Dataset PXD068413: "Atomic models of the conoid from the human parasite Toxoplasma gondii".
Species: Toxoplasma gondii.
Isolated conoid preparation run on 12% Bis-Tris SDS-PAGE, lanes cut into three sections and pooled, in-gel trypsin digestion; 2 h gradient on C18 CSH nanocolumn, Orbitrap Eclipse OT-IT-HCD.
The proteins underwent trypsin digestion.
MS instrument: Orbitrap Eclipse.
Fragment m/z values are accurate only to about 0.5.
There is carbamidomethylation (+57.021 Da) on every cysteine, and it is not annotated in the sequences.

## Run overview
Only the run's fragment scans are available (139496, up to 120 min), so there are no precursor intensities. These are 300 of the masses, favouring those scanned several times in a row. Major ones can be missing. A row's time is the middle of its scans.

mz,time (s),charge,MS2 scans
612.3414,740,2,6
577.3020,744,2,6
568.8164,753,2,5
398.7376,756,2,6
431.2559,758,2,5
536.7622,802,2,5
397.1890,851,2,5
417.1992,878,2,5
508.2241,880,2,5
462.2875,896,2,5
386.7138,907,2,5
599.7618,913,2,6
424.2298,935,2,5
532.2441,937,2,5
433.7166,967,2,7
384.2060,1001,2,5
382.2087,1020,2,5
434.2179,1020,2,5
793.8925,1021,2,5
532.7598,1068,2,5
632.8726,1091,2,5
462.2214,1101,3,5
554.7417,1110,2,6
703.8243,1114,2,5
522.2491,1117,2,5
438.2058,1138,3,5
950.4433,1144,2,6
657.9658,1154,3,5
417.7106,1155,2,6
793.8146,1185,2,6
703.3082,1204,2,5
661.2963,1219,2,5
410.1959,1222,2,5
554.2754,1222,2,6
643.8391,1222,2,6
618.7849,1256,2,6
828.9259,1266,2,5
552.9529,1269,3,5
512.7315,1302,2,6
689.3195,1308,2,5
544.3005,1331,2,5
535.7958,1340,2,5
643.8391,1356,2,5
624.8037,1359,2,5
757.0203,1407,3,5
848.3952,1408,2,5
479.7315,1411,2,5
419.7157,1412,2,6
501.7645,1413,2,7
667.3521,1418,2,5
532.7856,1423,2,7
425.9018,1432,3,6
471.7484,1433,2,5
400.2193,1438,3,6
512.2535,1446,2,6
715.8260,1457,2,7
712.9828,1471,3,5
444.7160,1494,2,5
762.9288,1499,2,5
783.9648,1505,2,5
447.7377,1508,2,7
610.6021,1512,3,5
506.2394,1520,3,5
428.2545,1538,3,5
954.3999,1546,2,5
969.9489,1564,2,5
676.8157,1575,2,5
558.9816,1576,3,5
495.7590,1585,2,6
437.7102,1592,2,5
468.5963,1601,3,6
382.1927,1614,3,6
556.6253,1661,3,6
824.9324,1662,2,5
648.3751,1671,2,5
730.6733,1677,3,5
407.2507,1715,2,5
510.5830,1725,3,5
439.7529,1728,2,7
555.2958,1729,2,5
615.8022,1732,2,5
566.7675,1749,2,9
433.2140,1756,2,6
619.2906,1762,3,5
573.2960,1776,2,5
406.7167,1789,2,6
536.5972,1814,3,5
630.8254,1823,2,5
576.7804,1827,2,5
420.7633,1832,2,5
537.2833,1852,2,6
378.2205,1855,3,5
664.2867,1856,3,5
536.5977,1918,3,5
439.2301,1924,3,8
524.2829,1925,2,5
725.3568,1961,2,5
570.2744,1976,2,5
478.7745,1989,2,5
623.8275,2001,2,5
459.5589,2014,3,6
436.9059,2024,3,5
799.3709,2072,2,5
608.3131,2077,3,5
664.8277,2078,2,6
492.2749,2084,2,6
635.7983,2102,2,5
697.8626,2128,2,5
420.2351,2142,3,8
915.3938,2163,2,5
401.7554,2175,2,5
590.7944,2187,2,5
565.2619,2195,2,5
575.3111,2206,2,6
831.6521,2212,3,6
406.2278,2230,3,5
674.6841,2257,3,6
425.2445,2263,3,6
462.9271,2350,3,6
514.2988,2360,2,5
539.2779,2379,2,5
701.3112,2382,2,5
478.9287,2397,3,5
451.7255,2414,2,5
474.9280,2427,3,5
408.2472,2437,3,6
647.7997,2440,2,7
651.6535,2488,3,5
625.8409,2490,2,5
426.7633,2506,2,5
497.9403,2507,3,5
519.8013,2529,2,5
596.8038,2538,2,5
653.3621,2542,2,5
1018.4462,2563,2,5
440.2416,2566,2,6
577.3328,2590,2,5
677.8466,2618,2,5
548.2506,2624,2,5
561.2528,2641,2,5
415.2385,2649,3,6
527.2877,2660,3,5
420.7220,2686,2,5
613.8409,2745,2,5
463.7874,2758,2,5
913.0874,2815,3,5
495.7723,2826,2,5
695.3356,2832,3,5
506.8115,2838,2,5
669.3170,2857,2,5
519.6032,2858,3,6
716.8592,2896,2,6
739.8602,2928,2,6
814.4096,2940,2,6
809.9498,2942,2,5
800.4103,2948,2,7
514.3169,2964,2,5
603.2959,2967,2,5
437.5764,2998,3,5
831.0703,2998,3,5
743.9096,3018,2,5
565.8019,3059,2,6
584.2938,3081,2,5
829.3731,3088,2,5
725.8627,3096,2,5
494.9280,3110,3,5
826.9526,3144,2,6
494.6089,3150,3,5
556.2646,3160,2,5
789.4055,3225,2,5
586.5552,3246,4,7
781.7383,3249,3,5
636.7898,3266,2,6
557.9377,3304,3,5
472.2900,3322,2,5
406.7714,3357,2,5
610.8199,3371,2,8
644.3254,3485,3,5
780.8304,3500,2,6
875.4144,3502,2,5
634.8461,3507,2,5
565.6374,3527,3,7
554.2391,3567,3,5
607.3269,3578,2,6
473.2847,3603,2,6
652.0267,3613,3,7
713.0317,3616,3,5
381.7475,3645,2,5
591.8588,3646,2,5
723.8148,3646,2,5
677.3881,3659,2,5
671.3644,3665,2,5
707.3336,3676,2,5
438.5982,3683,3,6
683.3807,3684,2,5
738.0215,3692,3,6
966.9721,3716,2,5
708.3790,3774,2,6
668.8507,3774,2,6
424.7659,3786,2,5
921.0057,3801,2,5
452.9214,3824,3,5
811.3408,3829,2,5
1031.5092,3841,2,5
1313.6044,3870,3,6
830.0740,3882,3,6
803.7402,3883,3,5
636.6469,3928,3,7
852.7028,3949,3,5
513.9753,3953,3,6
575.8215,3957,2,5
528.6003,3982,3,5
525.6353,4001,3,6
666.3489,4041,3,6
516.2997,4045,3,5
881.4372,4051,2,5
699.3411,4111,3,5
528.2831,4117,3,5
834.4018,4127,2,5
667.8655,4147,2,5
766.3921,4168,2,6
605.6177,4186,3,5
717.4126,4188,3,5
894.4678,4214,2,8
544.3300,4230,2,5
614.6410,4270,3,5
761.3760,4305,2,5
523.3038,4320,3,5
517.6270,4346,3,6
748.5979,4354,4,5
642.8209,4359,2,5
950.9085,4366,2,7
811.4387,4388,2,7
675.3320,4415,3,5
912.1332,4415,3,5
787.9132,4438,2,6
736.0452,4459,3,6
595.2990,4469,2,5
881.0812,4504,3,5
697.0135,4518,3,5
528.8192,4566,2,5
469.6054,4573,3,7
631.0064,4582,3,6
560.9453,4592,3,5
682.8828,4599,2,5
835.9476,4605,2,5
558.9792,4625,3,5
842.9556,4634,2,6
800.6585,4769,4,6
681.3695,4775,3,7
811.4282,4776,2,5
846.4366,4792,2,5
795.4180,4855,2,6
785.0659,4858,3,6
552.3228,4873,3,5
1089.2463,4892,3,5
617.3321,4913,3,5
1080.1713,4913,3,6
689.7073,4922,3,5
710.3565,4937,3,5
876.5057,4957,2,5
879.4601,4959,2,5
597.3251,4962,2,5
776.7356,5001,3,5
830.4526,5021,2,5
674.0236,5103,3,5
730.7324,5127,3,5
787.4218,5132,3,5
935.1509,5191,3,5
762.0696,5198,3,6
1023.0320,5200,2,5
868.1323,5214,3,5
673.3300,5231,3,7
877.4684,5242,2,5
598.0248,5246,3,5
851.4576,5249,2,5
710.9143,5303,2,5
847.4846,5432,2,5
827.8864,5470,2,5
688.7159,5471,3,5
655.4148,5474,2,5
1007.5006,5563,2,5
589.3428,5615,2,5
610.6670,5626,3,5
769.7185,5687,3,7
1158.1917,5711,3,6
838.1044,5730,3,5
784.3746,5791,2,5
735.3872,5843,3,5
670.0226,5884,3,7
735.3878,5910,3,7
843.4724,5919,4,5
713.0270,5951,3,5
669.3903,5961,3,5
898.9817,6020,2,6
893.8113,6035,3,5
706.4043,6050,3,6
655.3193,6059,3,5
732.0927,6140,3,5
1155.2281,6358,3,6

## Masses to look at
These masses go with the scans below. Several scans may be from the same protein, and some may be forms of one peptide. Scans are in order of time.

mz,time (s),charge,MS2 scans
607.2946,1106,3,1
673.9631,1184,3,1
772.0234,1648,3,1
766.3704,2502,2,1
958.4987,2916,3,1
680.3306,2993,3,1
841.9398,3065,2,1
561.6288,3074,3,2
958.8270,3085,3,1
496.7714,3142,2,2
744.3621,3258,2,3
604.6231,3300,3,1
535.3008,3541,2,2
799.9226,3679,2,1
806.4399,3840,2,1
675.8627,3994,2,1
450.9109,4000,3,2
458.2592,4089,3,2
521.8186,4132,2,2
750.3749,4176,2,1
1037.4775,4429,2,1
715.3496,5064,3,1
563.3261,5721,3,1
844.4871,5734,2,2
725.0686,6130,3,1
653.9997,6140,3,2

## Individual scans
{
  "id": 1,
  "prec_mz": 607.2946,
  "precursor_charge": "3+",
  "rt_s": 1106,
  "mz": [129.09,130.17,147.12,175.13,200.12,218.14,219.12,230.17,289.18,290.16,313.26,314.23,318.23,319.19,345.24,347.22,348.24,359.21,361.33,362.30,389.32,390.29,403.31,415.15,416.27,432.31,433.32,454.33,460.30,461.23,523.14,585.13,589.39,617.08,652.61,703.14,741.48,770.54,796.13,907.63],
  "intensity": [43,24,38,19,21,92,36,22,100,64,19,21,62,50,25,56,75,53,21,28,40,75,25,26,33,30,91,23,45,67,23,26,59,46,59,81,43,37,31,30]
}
Explained peaks: y1 at 175.13, y3 at 359.21, y7 at 770.54, y8 at 907.63, y9^2 at 523.14, y11^2 at 617.08, y12^2 at 652.61, y13^2 at 703.14, y15^2 at 796.13, b3 at 230.17, b5 at 416.27, b8^2 or b11-H2O^3 at 345.24, y4-H2O or y8^2 at 454.33
Candidate sequences:
1. GGDGETATSHHANLIPSR - 99%

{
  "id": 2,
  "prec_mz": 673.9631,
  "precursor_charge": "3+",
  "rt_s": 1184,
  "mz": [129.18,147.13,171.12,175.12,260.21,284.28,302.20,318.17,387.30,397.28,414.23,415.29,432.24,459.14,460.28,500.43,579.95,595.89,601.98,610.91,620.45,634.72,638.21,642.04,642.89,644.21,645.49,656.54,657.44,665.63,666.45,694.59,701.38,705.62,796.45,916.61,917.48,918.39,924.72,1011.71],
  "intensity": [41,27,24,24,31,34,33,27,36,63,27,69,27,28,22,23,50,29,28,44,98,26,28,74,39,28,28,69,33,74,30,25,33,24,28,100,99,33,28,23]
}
Explained peaks: y1 at 147.13, y6 at 644.21, y7 at 701.38, y9^2 at 459.14, b2 at 171.12, b12^2 at 595.89, y1-H2O at 129.18
Candidate sequences:
1. LGDDANSSETISEGSHDASK - 90%

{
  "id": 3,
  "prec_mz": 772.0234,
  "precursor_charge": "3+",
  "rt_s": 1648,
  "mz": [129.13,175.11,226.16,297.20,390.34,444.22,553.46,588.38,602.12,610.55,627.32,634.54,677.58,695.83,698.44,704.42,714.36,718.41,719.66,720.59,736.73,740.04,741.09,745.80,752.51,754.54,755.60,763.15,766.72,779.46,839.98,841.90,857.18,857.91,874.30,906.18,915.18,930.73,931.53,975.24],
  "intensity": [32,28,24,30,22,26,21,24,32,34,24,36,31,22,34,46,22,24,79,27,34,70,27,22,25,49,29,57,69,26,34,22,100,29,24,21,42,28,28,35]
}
Explained peaks: y1 at 175.11, y7 at 779.46, y7^2 at 390.34, y12^2 at 634.54, y13^2 at 677.58, y17^2 at 857.18, y18^2 at 930.73, y21^3 at 719.66, b6 at 602.12
Candidate sequences:
1. SAPQAM(ox)PSSSSPSCGSPVHASLR - 90%

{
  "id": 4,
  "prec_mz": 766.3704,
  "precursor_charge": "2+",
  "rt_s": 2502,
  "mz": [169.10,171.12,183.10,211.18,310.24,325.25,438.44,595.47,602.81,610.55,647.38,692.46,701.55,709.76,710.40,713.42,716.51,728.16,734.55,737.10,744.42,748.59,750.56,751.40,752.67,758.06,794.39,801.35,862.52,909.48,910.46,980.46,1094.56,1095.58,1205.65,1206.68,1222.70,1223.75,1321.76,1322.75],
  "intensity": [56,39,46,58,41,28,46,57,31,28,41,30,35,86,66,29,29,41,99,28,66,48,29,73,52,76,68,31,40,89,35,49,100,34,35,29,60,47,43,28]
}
Explained peaks: y5 at 647.38, y6 at 794.39, y7 at 909.48, y8 at 980.46, y9 at 1094.56, y10 at 1222.70, y11 at 1321.76, b2 at 211.18, b3 at 310.24, b4 at 438.44, a2 at 183.10, y7 M+1 at 910.46, y9 M+1 at 1095.58, y10 M+1 at 1223.75, y11 M+1 at 1322.75
Candidate sequences:
1. LPVQNADFCSPQR - 99%

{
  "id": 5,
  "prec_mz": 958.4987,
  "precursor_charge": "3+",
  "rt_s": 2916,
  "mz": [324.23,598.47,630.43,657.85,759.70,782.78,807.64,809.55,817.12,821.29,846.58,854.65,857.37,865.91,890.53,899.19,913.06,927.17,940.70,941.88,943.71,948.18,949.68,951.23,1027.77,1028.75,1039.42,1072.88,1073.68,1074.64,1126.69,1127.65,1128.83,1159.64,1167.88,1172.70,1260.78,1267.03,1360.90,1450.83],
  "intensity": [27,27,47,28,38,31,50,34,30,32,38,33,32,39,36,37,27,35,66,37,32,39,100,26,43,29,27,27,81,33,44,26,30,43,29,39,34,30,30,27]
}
Explained peaks: y6 at 630.43, y8 at 846.58, y10 at 1073.68, y11 at 1172.70, y13 at 1360.90, b10 at 1027.77, b11 at 1126.69, b16^2 at 807.64, y21-H2O^2 at 1072.88, b12-H2O^2 at 598.47, b10 M+1 at 1028.75, y10 M+1 at 1074.64, b11 M+1 at 1127.65
Candidate sequences:
1. SIVRPASTSQVSNGQTSVINSEAVTSPR as its M+1 isotope - 90%

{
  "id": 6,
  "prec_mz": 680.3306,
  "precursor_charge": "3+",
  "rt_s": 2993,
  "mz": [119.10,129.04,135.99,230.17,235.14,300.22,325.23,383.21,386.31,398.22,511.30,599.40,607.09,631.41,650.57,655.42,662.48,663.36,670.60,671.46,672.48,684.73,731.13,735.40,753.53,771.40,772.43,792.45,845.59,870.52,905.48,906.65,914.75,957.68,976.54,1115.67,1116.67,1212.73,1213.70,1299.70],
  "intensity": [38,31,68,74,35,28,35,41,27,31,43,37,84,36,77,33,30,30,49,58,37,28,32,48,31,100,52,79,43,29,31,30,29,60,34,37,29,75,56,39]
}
Explained peaks: y3 at 383.21, y5 at 599.40, y6 at 670.60, y7^2 at 386.31, y8 at 870.52, y9 at 957.68, y11 at 1115.67, y12 at 1212.73, y12^2 at 607.09, y13 at 1299.70, y13^2 at 650.57, y17^2 at 905.48, b2 at 230.17, b3-NH3 or y5^2 at 300.22, y7 or b15^2 at 771.40, immonium Y at 135.99, y11 M+1 at 1116.67, y12 M+1 at 1213.70
Candidate sequences:
1. TQSFYLSPSASVTATDHAR - 99%

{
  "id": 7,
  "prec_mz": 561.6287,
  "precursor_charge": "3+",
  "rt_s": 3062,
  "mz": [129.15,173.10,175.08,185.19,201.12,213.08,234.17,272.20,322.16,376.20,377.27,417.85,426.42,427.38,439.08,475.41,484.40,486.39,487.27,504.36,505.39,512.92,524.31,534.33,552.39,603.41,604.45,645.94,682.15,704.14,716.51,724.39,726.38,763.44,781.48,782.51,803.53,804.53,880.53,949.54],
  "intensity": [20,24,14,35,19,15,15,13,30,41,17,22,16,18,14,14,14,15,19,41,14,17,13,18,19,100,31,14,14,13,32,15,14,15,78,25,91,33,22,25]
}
Explained peaks: y2 at 234.17, y4 at 376.20, y5 at 504.36, y6 at 603.41, y7 at 716.51, y8 at 803.53, b5 at 552.39, b7 at 724.39, b8 at 781.48, b9 at 880.53, b10^2 at 484.40, y1-H2O at 129.15, y5-H2O at 486.39, b5-H2O at 534.33, b8-H2O at 763.44, b10-H2O at 949.54, b10-H2O^2 at 475.41, a5 at 524.31, y5 M+1 at 505.39, y6 M+1 at 604.45, b8 M+1 at 782.51, y8 M+1 at 804.53
Candidate sequences:
1. VDHSIGDGVSLVQAASK - 99%

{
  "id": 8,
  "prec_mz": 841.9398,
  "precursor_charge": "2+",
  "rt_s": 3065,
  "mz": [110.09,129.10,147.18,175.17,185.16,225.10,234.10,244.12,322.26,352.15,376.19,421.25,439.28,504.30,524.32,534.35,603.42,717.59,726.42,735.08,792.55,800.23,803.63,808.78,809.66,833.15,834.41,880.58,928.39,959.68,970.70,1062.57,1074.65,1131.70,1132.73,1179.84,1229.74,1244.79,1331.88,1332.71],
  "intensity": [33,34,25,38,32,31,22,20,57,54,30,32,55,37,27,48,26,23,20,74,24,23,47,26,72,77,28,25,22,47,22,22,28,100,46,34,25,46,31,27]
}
The same neutral mass as scan 7, at another charge and at about the same time. Recurring here: scan 7's b9, y2, y4, y5, y6 and y8.
Explained peaks: y1 at 147.18, y2 at 234.10, y4 at 376.19, y5 at 504.30, y6 at 603.42, y8 at 803.63, y10 at 959.68, y11 at 1074.65, y12 at 1131.70, y13 at 1244.79, y14 at 1331.88, y15^2 at 735.08, y16^2 at 792.55, b3 at 352.15, b4 at 439.28, b9 at 880.58, b12 at 1179.84, y1-H2O at 129.10, b4-H2O at 421.25, b5-H2O at 534.35, b11-H2O at 1062.57, a5 at 524.32, prec-H2O^2 at 833.15, immonium H at 110.09, y12 M+1 at 1132.73, y14 M+1 at 1332.71
Candidate sequences:
1. VDHSIGDGVSLVQAASK - 99%

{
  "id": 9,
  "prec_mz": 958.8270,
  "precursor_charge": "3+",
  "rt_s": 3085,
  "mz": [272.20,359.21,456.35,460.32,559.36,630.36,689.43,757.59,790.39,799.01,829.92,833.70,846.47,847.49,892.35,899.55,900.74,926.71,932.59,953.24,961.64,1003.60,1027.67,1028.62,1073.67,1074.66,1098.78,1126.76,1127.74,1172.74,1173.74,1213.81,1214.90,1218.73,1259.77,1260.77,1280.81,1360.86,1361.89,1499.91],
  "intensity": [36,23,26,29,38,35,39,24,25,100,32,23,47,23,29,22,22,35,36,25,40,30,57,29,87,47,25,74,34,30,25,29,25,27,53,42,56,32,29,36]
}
Explained peaks: y2 at 272.20, y3 at 359.21, y4 at 460.32, y5 at 559.36, y6 at 630.36, y8 at 846.47, y9 at 961.64, b4 at 456.35, b9 at 899.55, b10 at 1027.67, b11 at 1126.76, b12 at 1213.81, b18^2 at 900.74, a11 at 1098.78, y8 M+1 at 847.49, b10 M+1 at 1028.62, b11 M+1 at 1127.74, b12 M+1 at 1214.90
Candidate sequences:
1. SIVRPASTSQVSNGQTSVIN(deam)SEAVTSPR as its M+1 isotope - 60%
2. SIVRPASTSQVSN(deam)GQTSVINSEAVTSPR as its M+1 isotope - 25%

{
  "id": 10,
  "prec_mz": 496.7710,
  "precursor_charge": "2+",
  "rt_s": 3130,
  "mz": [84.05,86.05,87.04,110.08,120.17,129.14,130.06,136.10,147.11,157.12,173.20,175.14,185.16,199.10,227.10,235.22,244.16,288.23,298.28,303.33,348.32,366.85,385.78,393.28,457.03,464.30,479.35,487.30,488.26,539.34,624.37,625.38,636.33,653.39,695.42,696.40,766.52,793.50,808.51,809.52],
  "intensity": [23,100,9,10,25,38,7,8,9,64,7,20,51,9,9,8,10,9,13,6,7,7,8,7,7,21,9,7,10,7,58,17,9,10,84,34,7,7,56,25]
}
Explained peaks: y1 at 175.14, y3 at 393.28, y4 at 464.30, y5 at 624.37, y6 at 695.42, y6^2 at 348.32, y7 at 808.51, b2 at 185.16, b3 at 298.28, a2 or y1-H2O at 157.12, immonium L/I at 86.05, immonium F at 120.17, y5 M+1 at 625.38, y6 M+1 at 696.40, y7 M+1 at 809.52
Candidate sequences:
1. ALLACAFAR - 99%

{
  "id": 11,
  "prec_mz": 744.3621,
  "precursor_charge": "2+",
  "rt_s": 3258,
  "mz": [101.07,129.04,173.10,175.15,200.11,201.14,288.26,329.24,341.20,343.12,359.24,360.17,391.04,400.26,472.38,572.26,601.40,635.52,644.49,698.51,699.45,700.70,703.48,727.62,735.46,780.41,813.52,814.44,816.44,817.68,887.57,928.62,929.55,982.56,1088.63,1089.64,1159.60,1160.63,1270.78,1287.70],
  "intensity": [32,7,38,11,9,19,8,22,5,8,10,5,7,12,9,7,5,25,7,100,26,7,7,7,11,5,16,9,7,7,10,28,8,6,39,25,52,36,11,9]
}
Explained peaks: y1 at 175.15, y2 at 288.26, y3 at 359.24, y4 at 472.38, y5 at 601.40, y6 at 698.51, y7 at 813.52, y8 at 928.62, y9 at 1088.63, y10 at 1159.60, y11 at 1287.70, y11^2 at 644.49, b2 at 201.14, b3 at 329.24, b4 at 400.26, b8 at 887.57, y11-H2O^2 at 635.52, a2 at 173.10, prec-H2O^2 at 735.46, y6 M+1 at 699.45, y7 M+1 at 814.44, y8 M+1 at 929.55, y9 M+1 at 1089.64, y10 M+1 at 1160.63
Candidate sequences:
1. SLQACDDPELALR - 99%

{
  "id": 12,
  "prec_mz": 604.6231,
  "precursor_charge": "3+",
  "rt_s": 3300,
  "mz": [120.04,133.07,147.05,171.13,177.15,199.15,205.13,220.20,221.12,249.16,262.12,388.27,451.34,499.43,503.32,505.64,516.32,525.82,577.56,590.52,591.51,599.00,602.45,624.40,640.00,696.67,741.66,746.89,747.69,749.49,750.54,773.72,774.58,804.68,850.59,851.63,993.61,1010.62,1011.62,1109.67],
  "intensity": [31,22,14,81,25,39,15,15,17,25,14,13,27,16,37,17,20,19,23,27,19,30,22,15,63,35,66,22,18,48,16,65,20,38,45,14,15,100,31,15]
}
Explained peaks: y4 at 499.43, y8 at 993.61, y9^2 at 525.82, y10^2 at 590.52, y11^2 at 640.00, y12^2 at 696.67, y13^2 at 746.89, y14^2 at 804.68, b2 at 205.13, b5-H2O at 516.32, a2 at 177.15, prec-H2O^3 at 599.00, immonium F at 120.04
Candidate sequences:
1. GFDTLVEGESYDARPR - 99%

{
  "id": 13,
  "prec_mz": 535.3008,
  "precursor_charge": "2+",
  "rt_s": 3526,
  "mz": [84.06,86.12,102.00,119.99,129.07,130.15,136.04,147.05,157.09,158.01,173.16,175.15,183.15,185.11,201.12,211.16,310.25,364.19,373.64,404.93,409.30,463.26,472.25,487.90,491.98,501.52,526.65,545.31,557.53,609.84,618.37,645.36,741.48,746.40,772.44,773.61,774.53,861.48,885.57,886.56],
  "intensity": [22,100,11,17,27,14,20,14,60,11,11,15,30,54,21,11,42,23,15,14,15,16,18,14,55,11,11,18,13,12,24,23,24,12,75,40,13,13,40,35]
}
Explained peaks: y1 at 147.05, y2 at 310.25, y3 at 409.30, y6 at 772.44, y7 at 885.57, y8^2 at 491.98, b2 at 185.11, y1-H2O at 129.07, a2 at 157.09, prec-H2O^2 at 526.65, immonium L/I at 86.12, immonium Y at 136.04, y6 M+1 at 773.61
Candidate sequences:
1. SPISYLVYK - 99%

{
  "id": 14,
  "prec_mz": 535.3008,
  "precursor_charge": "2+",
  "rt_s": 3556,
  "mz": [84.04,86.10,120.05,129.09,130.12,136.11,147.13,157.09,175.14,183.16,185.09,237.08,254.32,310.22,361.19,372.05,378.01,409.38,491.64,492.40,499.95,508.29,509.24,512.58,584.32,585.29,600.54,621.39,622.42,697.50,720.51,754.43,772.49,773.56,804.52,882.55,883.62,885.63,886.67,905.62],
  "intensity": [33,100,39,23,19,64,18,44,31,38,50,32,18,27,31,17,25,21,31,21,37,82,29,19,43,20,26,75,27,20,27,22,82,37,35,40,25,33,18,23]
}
Same precursor as scan 13. Shared peaks include scan 13's b2, y1, y2, y3, y6 and y7.
Explained peaks: y1 at 147.13, y2 at 310.22, y3 at 409.38, y6 at 772.49, y7 at 885.63, b2 at 185.09, y1-H2O at 129.09, y6-H2O at 754.43, b8-H2O at 905.62, a2 at 157.09, immonium L/I at 86.10, immonium Y at 136.11, y6 M+1 at 773.56, y7 M+1 at 886.67
Candidate sequences:
1. SPISYLVYK - 99%

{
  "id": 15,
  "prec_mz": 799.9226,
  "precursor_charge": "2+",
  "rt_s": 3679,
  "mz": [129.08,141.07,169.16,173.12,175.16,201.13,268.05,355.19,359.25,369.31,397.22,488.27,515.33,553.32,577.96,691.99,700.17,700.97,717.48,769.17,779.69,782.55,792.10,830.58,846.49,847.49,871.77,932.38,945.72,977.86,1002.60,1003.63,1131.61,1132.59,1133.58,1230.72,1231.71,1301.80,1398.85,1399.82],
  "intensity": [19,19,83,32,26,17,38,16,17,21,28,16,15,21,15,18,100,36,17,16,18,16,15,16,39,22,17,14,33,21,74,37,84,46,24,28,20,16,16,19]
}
Explained peaks: y1 at 175.16, y3 at 359.25, y4 at 488.27, y6 at 717.48, y7 at 846.49, y8 at 945.72, y9 at 1002.60, y10 at 1131.61, y11 at 1230.72, y12 at 1301.80, y13 at 1398.85, y13^2 at 700.17, b2 at 201.13, b4 at 369.31, a2 at 173.12, y7 M+1 at 847.49, y9 M+1 at 1003.63, y10 M+1 at 1132.59, y11 M+1 at 1231.71
Candidate sequences:
1. SLPAVEGVEQTEALR - 99%

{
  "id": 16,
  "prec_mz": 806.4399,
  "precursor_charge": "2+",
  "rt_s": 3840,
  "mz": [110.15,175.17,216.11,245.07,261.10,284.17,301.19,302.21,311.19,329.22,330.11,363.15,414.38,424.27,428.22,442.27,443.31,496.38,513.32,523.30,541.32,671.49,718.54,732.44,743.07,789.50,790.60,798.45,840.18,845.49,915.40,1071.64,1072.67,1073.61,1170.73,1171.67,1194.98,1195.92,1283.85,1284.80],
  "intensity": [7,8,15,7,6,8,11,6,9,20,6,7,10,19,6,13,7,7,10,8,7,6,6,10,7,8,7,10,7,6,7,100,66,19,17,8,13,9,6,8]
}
Explained peaks: y1 at 175.17, y7 at 732.44, y8 at 845.49, y10 at 1071.64, y11 at 1170.73, y12 at 1283.85, b3 at 216.11, b4 at 329.22, b5 at 442.27, y14-H2O^2 at 718.54, b4-H2O at 311.19, b5-H2O at 424.27, b6-H2O at 523.30, a4 at 301.19, a6 at 513.32, a5 or y8-H2O^2 at 414.38, y10 M+1 at 1072.67, y11 M+1 at 1171.67
Candidate sequences:
1. SAGILVPEISSPNTAR - 90%

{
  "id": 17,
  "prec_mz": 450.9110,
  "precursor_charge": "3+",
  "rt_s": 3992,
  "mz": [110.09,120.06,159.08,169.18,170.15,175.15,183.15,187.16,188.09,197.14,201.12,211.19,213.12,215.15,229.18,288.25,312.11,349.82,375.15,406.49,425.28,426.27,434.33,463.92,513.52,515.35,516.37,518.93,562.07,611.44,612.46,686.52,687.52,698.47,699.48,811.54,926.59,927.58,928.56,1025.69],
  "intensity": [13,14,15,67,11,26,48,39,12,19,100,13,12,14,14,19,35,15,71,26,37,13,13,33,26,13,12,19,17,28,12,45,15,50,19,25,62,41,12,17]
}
Explained peaks: y1 at 175.15, y2 at 288.25, y4 at 611.44, y5 at 698.47, y5^2 at 349.82, y6 at 811.54, y6^2 at 406.49, y7 at 926.59, y8 at 1025.69, y8^2 at 513.52, y9^2 at 562.07, y9^3 at 375.15, b2 at 229.18, b2-H2O at 211.19, a2 at 201.12, y3^2 or b4^2 at 213.12, b4 or y3 at 425.28, b8^2 or y7^2 at 463.92, immonium H at 110.09, immonium W at 159.08, y4 M+1 at 612.46, y5 M+1 at 699.48, y7 M+1 at 927.58
Candidate sequences:
1. EVPVDLSWHIR - 99%

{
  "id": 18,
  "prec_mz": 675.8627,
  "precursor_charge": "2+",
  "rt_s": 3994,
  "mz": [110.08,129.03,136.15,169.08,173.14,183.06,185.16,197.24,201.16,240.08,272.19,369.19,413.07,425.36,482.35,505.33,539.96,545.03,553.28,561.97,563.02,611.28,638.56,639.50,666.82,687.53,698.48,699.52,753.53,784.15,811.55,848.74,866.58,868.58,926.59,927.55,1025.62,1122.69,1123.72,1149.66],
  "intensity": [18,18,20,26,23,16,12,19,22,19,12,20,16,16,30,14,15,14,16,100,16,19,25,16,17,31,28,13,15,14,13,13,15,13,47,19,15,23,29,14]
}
Same neutral mass as scan 17, at another charge and at about the same time. The peaks in common include that scan's y5, y6, y7, y8 and y9^2.
Explained peaks: y5 at 698.48, y6 at 811.55, y7 at 926.59, y8 at 1025.62, y9 at 1122.69, y9^2 at 561.97, a2 at 201.16, b4 or y3 at 425.36, prec-H2O^2 at 666.82, immonium H at 110.08, y5 M+1 at 699.52, y7 M+1 at 927.55
Candidate sequences:
1. EVPVDLSWHIR - 99%

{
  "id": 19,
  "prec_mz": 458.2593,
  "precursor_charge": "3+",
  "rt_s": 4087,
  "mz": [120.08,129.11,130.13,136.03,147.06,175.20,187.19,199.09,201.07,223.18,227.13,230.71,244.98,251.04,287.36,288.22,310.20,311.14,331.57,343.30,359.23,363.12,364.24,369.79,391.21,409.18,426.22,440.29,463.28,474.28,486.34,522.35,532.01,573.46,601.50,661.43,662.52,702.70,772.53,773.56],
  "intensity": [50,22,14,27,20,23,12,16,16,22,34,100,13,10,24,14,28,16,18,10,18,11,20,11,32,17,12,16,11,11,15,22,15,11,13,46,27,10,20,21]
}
Against scan 13, this peptide measures about 303.17 Da heavier. Recurring here: that scan's y1, y2, y3 and y6.
Explained peaks: y1 at 147.06, y2 at 310.20, y3 at 409.18, y4 at 522.35, y5^2 at 343.30, y6 at 772.53, b3 at 391.21, b5 at 601.50, b7^2 at 426.22, y1-H2O at 129.11, immonium F at 120.08, immonium Y at 136.03
Candidate sequences:
1. FRSPISYLVYK - 99%

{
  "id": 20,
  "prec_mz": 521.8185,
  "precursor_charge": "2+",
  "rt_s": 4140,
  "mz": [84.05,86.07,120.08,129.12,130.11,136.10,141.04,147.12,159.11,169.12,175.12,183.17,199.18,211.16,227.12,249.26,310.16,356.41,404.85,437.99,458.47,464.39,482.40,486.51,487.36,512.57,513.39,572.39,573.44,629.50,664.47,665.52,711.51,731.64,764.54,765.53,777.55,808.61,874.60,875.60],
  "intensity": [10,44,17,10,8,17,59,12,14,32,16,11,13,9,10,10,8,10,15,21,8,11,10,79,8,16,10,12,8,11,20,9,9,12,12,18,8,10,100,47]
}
Explained peaks: y1 at 147.12, y4 at 464.39, y6 at 664.47, y7 at 777.55, y8 at 874.60, y8^2 at 437.99, y9^2 at 486.51, b2 at 169.12, y1-H2O at 129.12, a2 at 141.04, immonium L/I at 86.07, immonium F at 120.08, y6 M+1 at 665.52, y8 M+1 at 875.60
Candidate sequences:
1. APPISLAFVK - 99%

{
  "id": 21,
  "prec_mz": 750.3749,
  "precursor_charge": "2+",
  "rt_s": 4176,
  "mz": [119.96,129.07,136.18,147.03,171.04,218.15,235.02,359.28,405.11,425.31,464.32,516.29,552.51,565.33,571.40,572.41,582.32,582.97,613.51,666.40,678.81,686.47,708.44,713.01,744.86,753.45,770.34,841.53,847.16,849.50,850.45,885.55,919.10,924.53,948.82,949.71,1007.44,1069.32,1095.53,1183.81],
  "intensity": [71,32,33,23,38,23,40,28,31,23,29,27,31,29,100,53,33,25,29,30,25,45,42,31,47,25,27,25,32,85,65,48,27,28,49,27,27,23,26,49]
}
Explained peaks: y1 at 147.03, y3 at 359.28, y5 at 571.40, y6 at 686.47, y7 at 849.50, y7^2 at 425.31, y8 at 948.82, y9 at 1095.53, b2 at 171.04, b4 at 405.11, b5 at 552.51, y1-H2O at 129.07, y10-H2O^2 at 582.97, immonium F at 119.96, immonium Y at 136.18, y8 M+1 at 949.71
Candidate sequences:
1. VAFSM(ox)VYDPDVIK - 99%

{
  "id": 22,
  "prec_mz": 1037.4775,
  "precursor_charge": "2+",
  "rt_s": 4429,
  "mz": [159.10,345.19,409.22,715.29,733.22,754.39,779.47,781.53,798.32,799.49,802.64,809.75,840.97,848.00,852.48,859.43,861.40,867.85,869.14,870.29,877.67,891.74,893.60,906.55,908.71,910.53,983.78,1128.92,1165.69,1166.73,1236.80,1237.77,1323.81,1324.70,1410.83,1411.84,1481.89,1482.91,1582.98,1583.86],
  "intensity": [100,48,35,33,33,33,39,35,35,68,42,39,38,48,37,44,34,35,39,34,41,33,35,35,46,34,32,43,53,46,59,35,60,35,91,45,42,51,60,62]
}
Explained peaks: y6 at 779.47, y7 at 908.71, y10 at 1165.69, y11 at 1236.80, y12 at 1323.81, y13 at 1410.83, y14 at 1481.89, y15 at 1582.98, b3 at 345.19, y11 M+1 at 1237.77, y12 M+1 at 1324.70, y13 M+1 at 1411.84, y15 M+1 at 1583.86
Candidate sequences:
1. SAWFTASSAEGAEEQIAYR - 99%

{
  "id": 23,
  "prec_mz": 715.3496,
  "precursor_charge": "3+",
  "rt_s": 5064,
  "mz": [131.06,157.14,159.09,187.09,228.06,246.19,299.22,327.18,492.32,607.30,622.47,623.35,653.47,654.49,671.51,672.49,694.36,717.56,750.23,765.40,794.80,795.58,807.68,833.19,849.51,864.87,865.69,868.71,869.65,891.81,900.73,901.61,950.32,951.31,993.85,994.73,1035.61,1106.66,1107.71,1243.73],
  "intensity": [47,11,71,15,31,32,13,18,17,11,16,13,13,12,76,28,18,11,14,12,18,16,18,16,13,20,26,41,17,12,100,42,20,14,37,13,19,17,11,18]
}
Explained peaks: y4 at 492.32, y5 at 607.30, y7 at 849.51, y8 at 1035.61, y9 at 1106.66, y10 at 1243.73, y10^2 at 622.47, y13^2 at 750.23, y14^2 at 807.68, y15^2 at 864.87, y16^2 at 900.73, y18^2 at 993.85, b4-H2O at 327.18, a2 at 131.06, b3 or y2 at 246.19, y17^2 or b18^2 at 950.32, y9 M+1 at 1107.71
Candidate sequences:
1. SASVADDAALHAWLEDVM(ox)VK - 99%

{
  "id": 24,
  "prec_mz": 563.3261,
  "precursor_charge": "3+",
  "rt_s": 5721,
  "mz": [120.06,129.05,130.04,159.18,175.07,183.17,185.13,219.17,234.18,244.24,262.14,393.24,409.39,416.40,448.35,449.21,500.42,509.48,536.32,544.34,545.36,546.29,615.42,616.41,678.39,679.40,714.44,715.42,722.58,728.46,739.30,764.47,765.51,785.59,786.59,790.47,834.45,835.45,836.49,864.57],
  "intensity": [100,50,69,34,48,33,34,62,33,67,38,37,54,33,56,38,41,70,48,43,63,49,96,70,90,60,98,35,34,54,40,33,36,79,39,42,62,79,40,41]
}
Explained peaks: y2 at 244.24, y4 at 416.40, y5 at 544.34, y6 at 615.42, y7 at 714.44, y8 at 785.59, y8^2 at 393.24, b7 at 790.47, a2 at 219.17, immonium F at 120.06, y7 M+1 at 715.42, y8 M+1 at 786.59
Candidate sequences:
1. FVLTSIELAVAQATPK - 90%

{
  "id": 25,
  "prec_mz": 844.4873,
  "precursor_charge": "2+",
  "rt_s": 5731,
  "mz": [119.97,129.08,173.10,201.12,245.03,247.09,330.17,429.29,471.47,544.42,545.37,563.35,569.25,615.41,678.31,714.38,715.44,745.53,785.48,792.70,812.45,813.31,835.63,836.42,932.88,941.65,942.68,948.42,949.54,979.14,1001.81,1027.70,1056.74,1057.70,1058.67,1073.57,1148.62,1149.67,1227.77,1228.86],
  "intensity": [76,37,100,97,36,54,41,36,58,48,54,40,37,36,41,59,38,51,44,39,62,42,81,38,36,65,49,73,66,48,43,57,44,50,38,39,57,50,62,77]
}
The same neutral mass as scan 24, in a different charge state and at about the same time. Recurring here: scan 24's y5, y6, y7 and y8.
Explained peaks: y5 at 544.42, y6 at 615.41, y7 at 714.38, y8 at 785.48, y10 at 1027.70, y12 at 1227.77, b2 at 247.09, b10 at 1073.57, y1-H2O at 129.08, prec-H2O^2 at 835.63
Candidate sequences:
1. FVLTSIELAVAQATPK - 90%

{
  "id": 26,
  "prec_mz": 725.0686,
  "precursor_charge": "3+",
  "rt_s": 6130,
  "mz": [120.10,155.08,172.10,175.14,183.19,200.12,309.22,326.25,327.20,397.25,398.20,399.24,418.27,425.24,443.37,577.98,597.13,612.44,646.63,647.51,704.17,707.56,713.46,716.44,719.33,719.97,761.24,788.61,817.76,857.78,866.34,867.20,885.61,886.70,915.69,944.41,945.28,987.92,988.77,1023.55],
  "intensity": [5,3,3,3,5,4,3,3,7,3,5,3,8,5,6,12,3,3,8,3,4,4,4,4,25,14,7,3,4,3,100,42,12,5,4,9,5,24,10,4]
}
Explained peaks: y1 at 175.14, y11^2 at 597.13, y12^2 at 646.63, y13^2 at 704.17, y14^2 at 761.24, y15^2 at 817.76, y16^2 at 866.34, y16^3 at 577.98, y18^2 at 944.41, y19^2 at 987.92, b2 at 200.12, b5 at 443.37, b4-H2O at 326.25, b5-H2O at 425.24, b12-H2O^2 at 612.44, a2 at 172.10, prec-H2O^3 at 719.33, immonium F at 120.10
Candidate sequences:
1. QASGVPLNDVFLAAFAGAIRR - 99%

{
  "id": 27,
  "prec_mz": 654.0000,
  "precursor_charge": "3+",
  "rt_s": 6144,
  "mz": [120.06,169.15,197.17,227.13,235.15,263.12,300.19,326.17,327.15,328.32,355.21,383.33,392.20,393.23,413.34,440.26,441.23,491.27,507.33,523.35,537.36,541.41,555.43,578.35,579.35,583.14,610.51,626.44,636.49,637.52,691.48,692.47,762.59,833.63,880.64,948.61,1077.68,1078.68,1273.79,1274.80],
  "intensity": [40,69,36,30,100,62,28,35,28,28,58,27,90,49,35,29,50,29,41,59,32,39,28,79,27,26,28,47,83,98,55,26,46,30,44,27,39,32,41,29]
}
Explained peaks: y4 at 507.33, y5 at 578.35, y6 at 691.48, y7 at 762.59, y8 at 833.63, y9 at 948.61, y10 at 1077.68, y12 at 1273.79, y12^2 at 637.52, b2 at 263.12, b3 at 392.20, b4 at 491.27, b10-H2O^2 at 555.43, b12-H2O^2 at 626.44, a2 at 235.15, immonium F at 120.06, y5 M+1 at 579.35, y6 M+1 at 692.47, y10 M+1 at 1078.68, y12 M+1 at 1274.80
Candidate sequences:
1. DFEVPVPVEDAALANFAR - 99%

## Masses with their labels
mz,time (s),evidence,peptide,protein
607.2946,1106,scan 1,GGDGETATSHHANLIPSR,O-acyltransferase WSD1 C-terminal domain-containing protein (S8GBI9)
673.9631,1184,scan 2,LGDDANSSETISEGSHDASK,Uncharacterized protein (S8GCF2)
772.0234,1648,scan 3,SAPQAM(ox)PSSSSPSCGSPVHASLR,Uncharacterized protein (S8GCF2)
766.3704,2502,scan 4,LPVQNADFCSPQR,Uncharacterized protein (S8GCF2)
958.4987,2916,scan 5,SIVRPASTSQVSNGQTSVINSEAVTSPR as its M+1 isotope,Uncharacterized protein (S8GCF2)
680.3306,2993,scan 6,TQSFYLSPSASVTATDHAR,Uncharacterized protein (S8GCF2)
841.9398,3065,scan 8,VDHSIGDGVSLVQAASK,O-acyltransferase WSD1 C-terminal domain-containing protein (S8GBI9)
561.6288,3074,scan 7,VDHSIGDGVSLVQAASK,O-acyltransferase WSD1 C-terminal domain-containing protein (S8GBI9)
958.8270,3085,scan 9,SIVRPASTSQVSNGQTSVIN(deam)SEAVTSPR as its M+1 isotope (uncertain),Uncharacterized protein (S8GCF2)
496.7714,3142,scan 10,ALLACAFAR,O-acyltransferase WSD1 C-terminal domain-containing protein (S8GBI9)
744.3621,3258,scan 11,SLQACDDPELALR,O-acyltransferase WSD1 C-terminal domain-containing protein (S8GBI9)
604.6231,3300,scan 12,GFDTLVEGESYDARPR,Uncharacterized protein (S8GCF2)
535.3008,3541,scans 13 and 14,SPISYLVYK,O-acyltransferase WSD1 C-terminal domain-containing protein (S8GBI9)
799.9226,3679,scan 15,SLPAVEGVEQTEALR,Uncharacterized protein (S8GCF2)
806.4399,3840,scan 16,SAGILVPEISSPNTAR,Uncharacterized protein (S8GCF2)
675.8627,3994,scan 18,EVPVDLSWHIR,O-acyltransferase WSD1 C-terminal domain-containing protein (S8GBI9)
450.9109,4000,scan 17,EVPVDLSWHIR,O-acyltransferase WSD1 C-terminal domain-containing protein (S8GBI9)
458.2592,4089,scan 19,FRSPISYLVYK,O-acyltransferase WSD1 C-terminal domain-containing protein (S8GBI9)
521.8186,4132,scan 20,APPISLAFVK,O-acyltransferase WSD1 C-terminal domain-containing protein (S8GBI9)
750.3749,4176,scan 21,VAFSM(ox)VYDPDVIK,O-acyltransferase WSD1 C-terminal domain-containing protein (S8GBI9)
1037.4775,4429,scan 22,SAWFTASSAEGAEEQIAYR,Uncharacterized protein (S8GCF2)
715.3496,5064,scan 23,SASVADDAALHAWLEDVM(ox)VK,O-acyltransferase WSD1 C-terminal domain-containing protein (S8GBI9)
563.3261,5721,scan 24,FVLTSIELAVAQATPK,O-acyltransferase WSD1 C-terminal domain-containing protein (S8GBI9)
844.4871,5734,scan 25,FVLTSIELAVAQATPK,O-acyltransferase WSD1 C-terminal domain-containing protein (S8GBI9)
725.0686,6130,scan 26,QASGVPLNDVFLAAFAGAIRR,O-acyltransferase WSD1 C-terminal domain-containing protein (S8GBI9)
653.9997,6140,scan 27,DFEVPVPVEDAALANFAR,O-acyltransferase WSD1 C-terminal domain-containing protein (S8GBI9)

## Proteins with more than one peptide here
- Scans 1, 7, 8, 10, 11, 13, 14, 17, 18, 19, 20, 21, 23, 24, 25, 26 and 27: 13 peptides of O-acyltransferase WSD1 C-terminal domain-containing protein (TGME49_255980, S8GBI9). These scans cover residues 190-220, 273-290, 297-313, 342-352, 431-440, 444-464, 487-508, 511-526, 620-632 and 651-668 of its 670 residues.
- Scans 2, 3, 4, 5, 6, 9, 12, 15, 16 and 22: 9 peptides of Uncharacterized protein (TGME49_311770, S8GCF2). These scans cover residues 379-401, 692-711, 788-803, 1618-1633, 1692-1710, 1914-1945, 1976-2003 and 2039-2053 of its 2076 residues.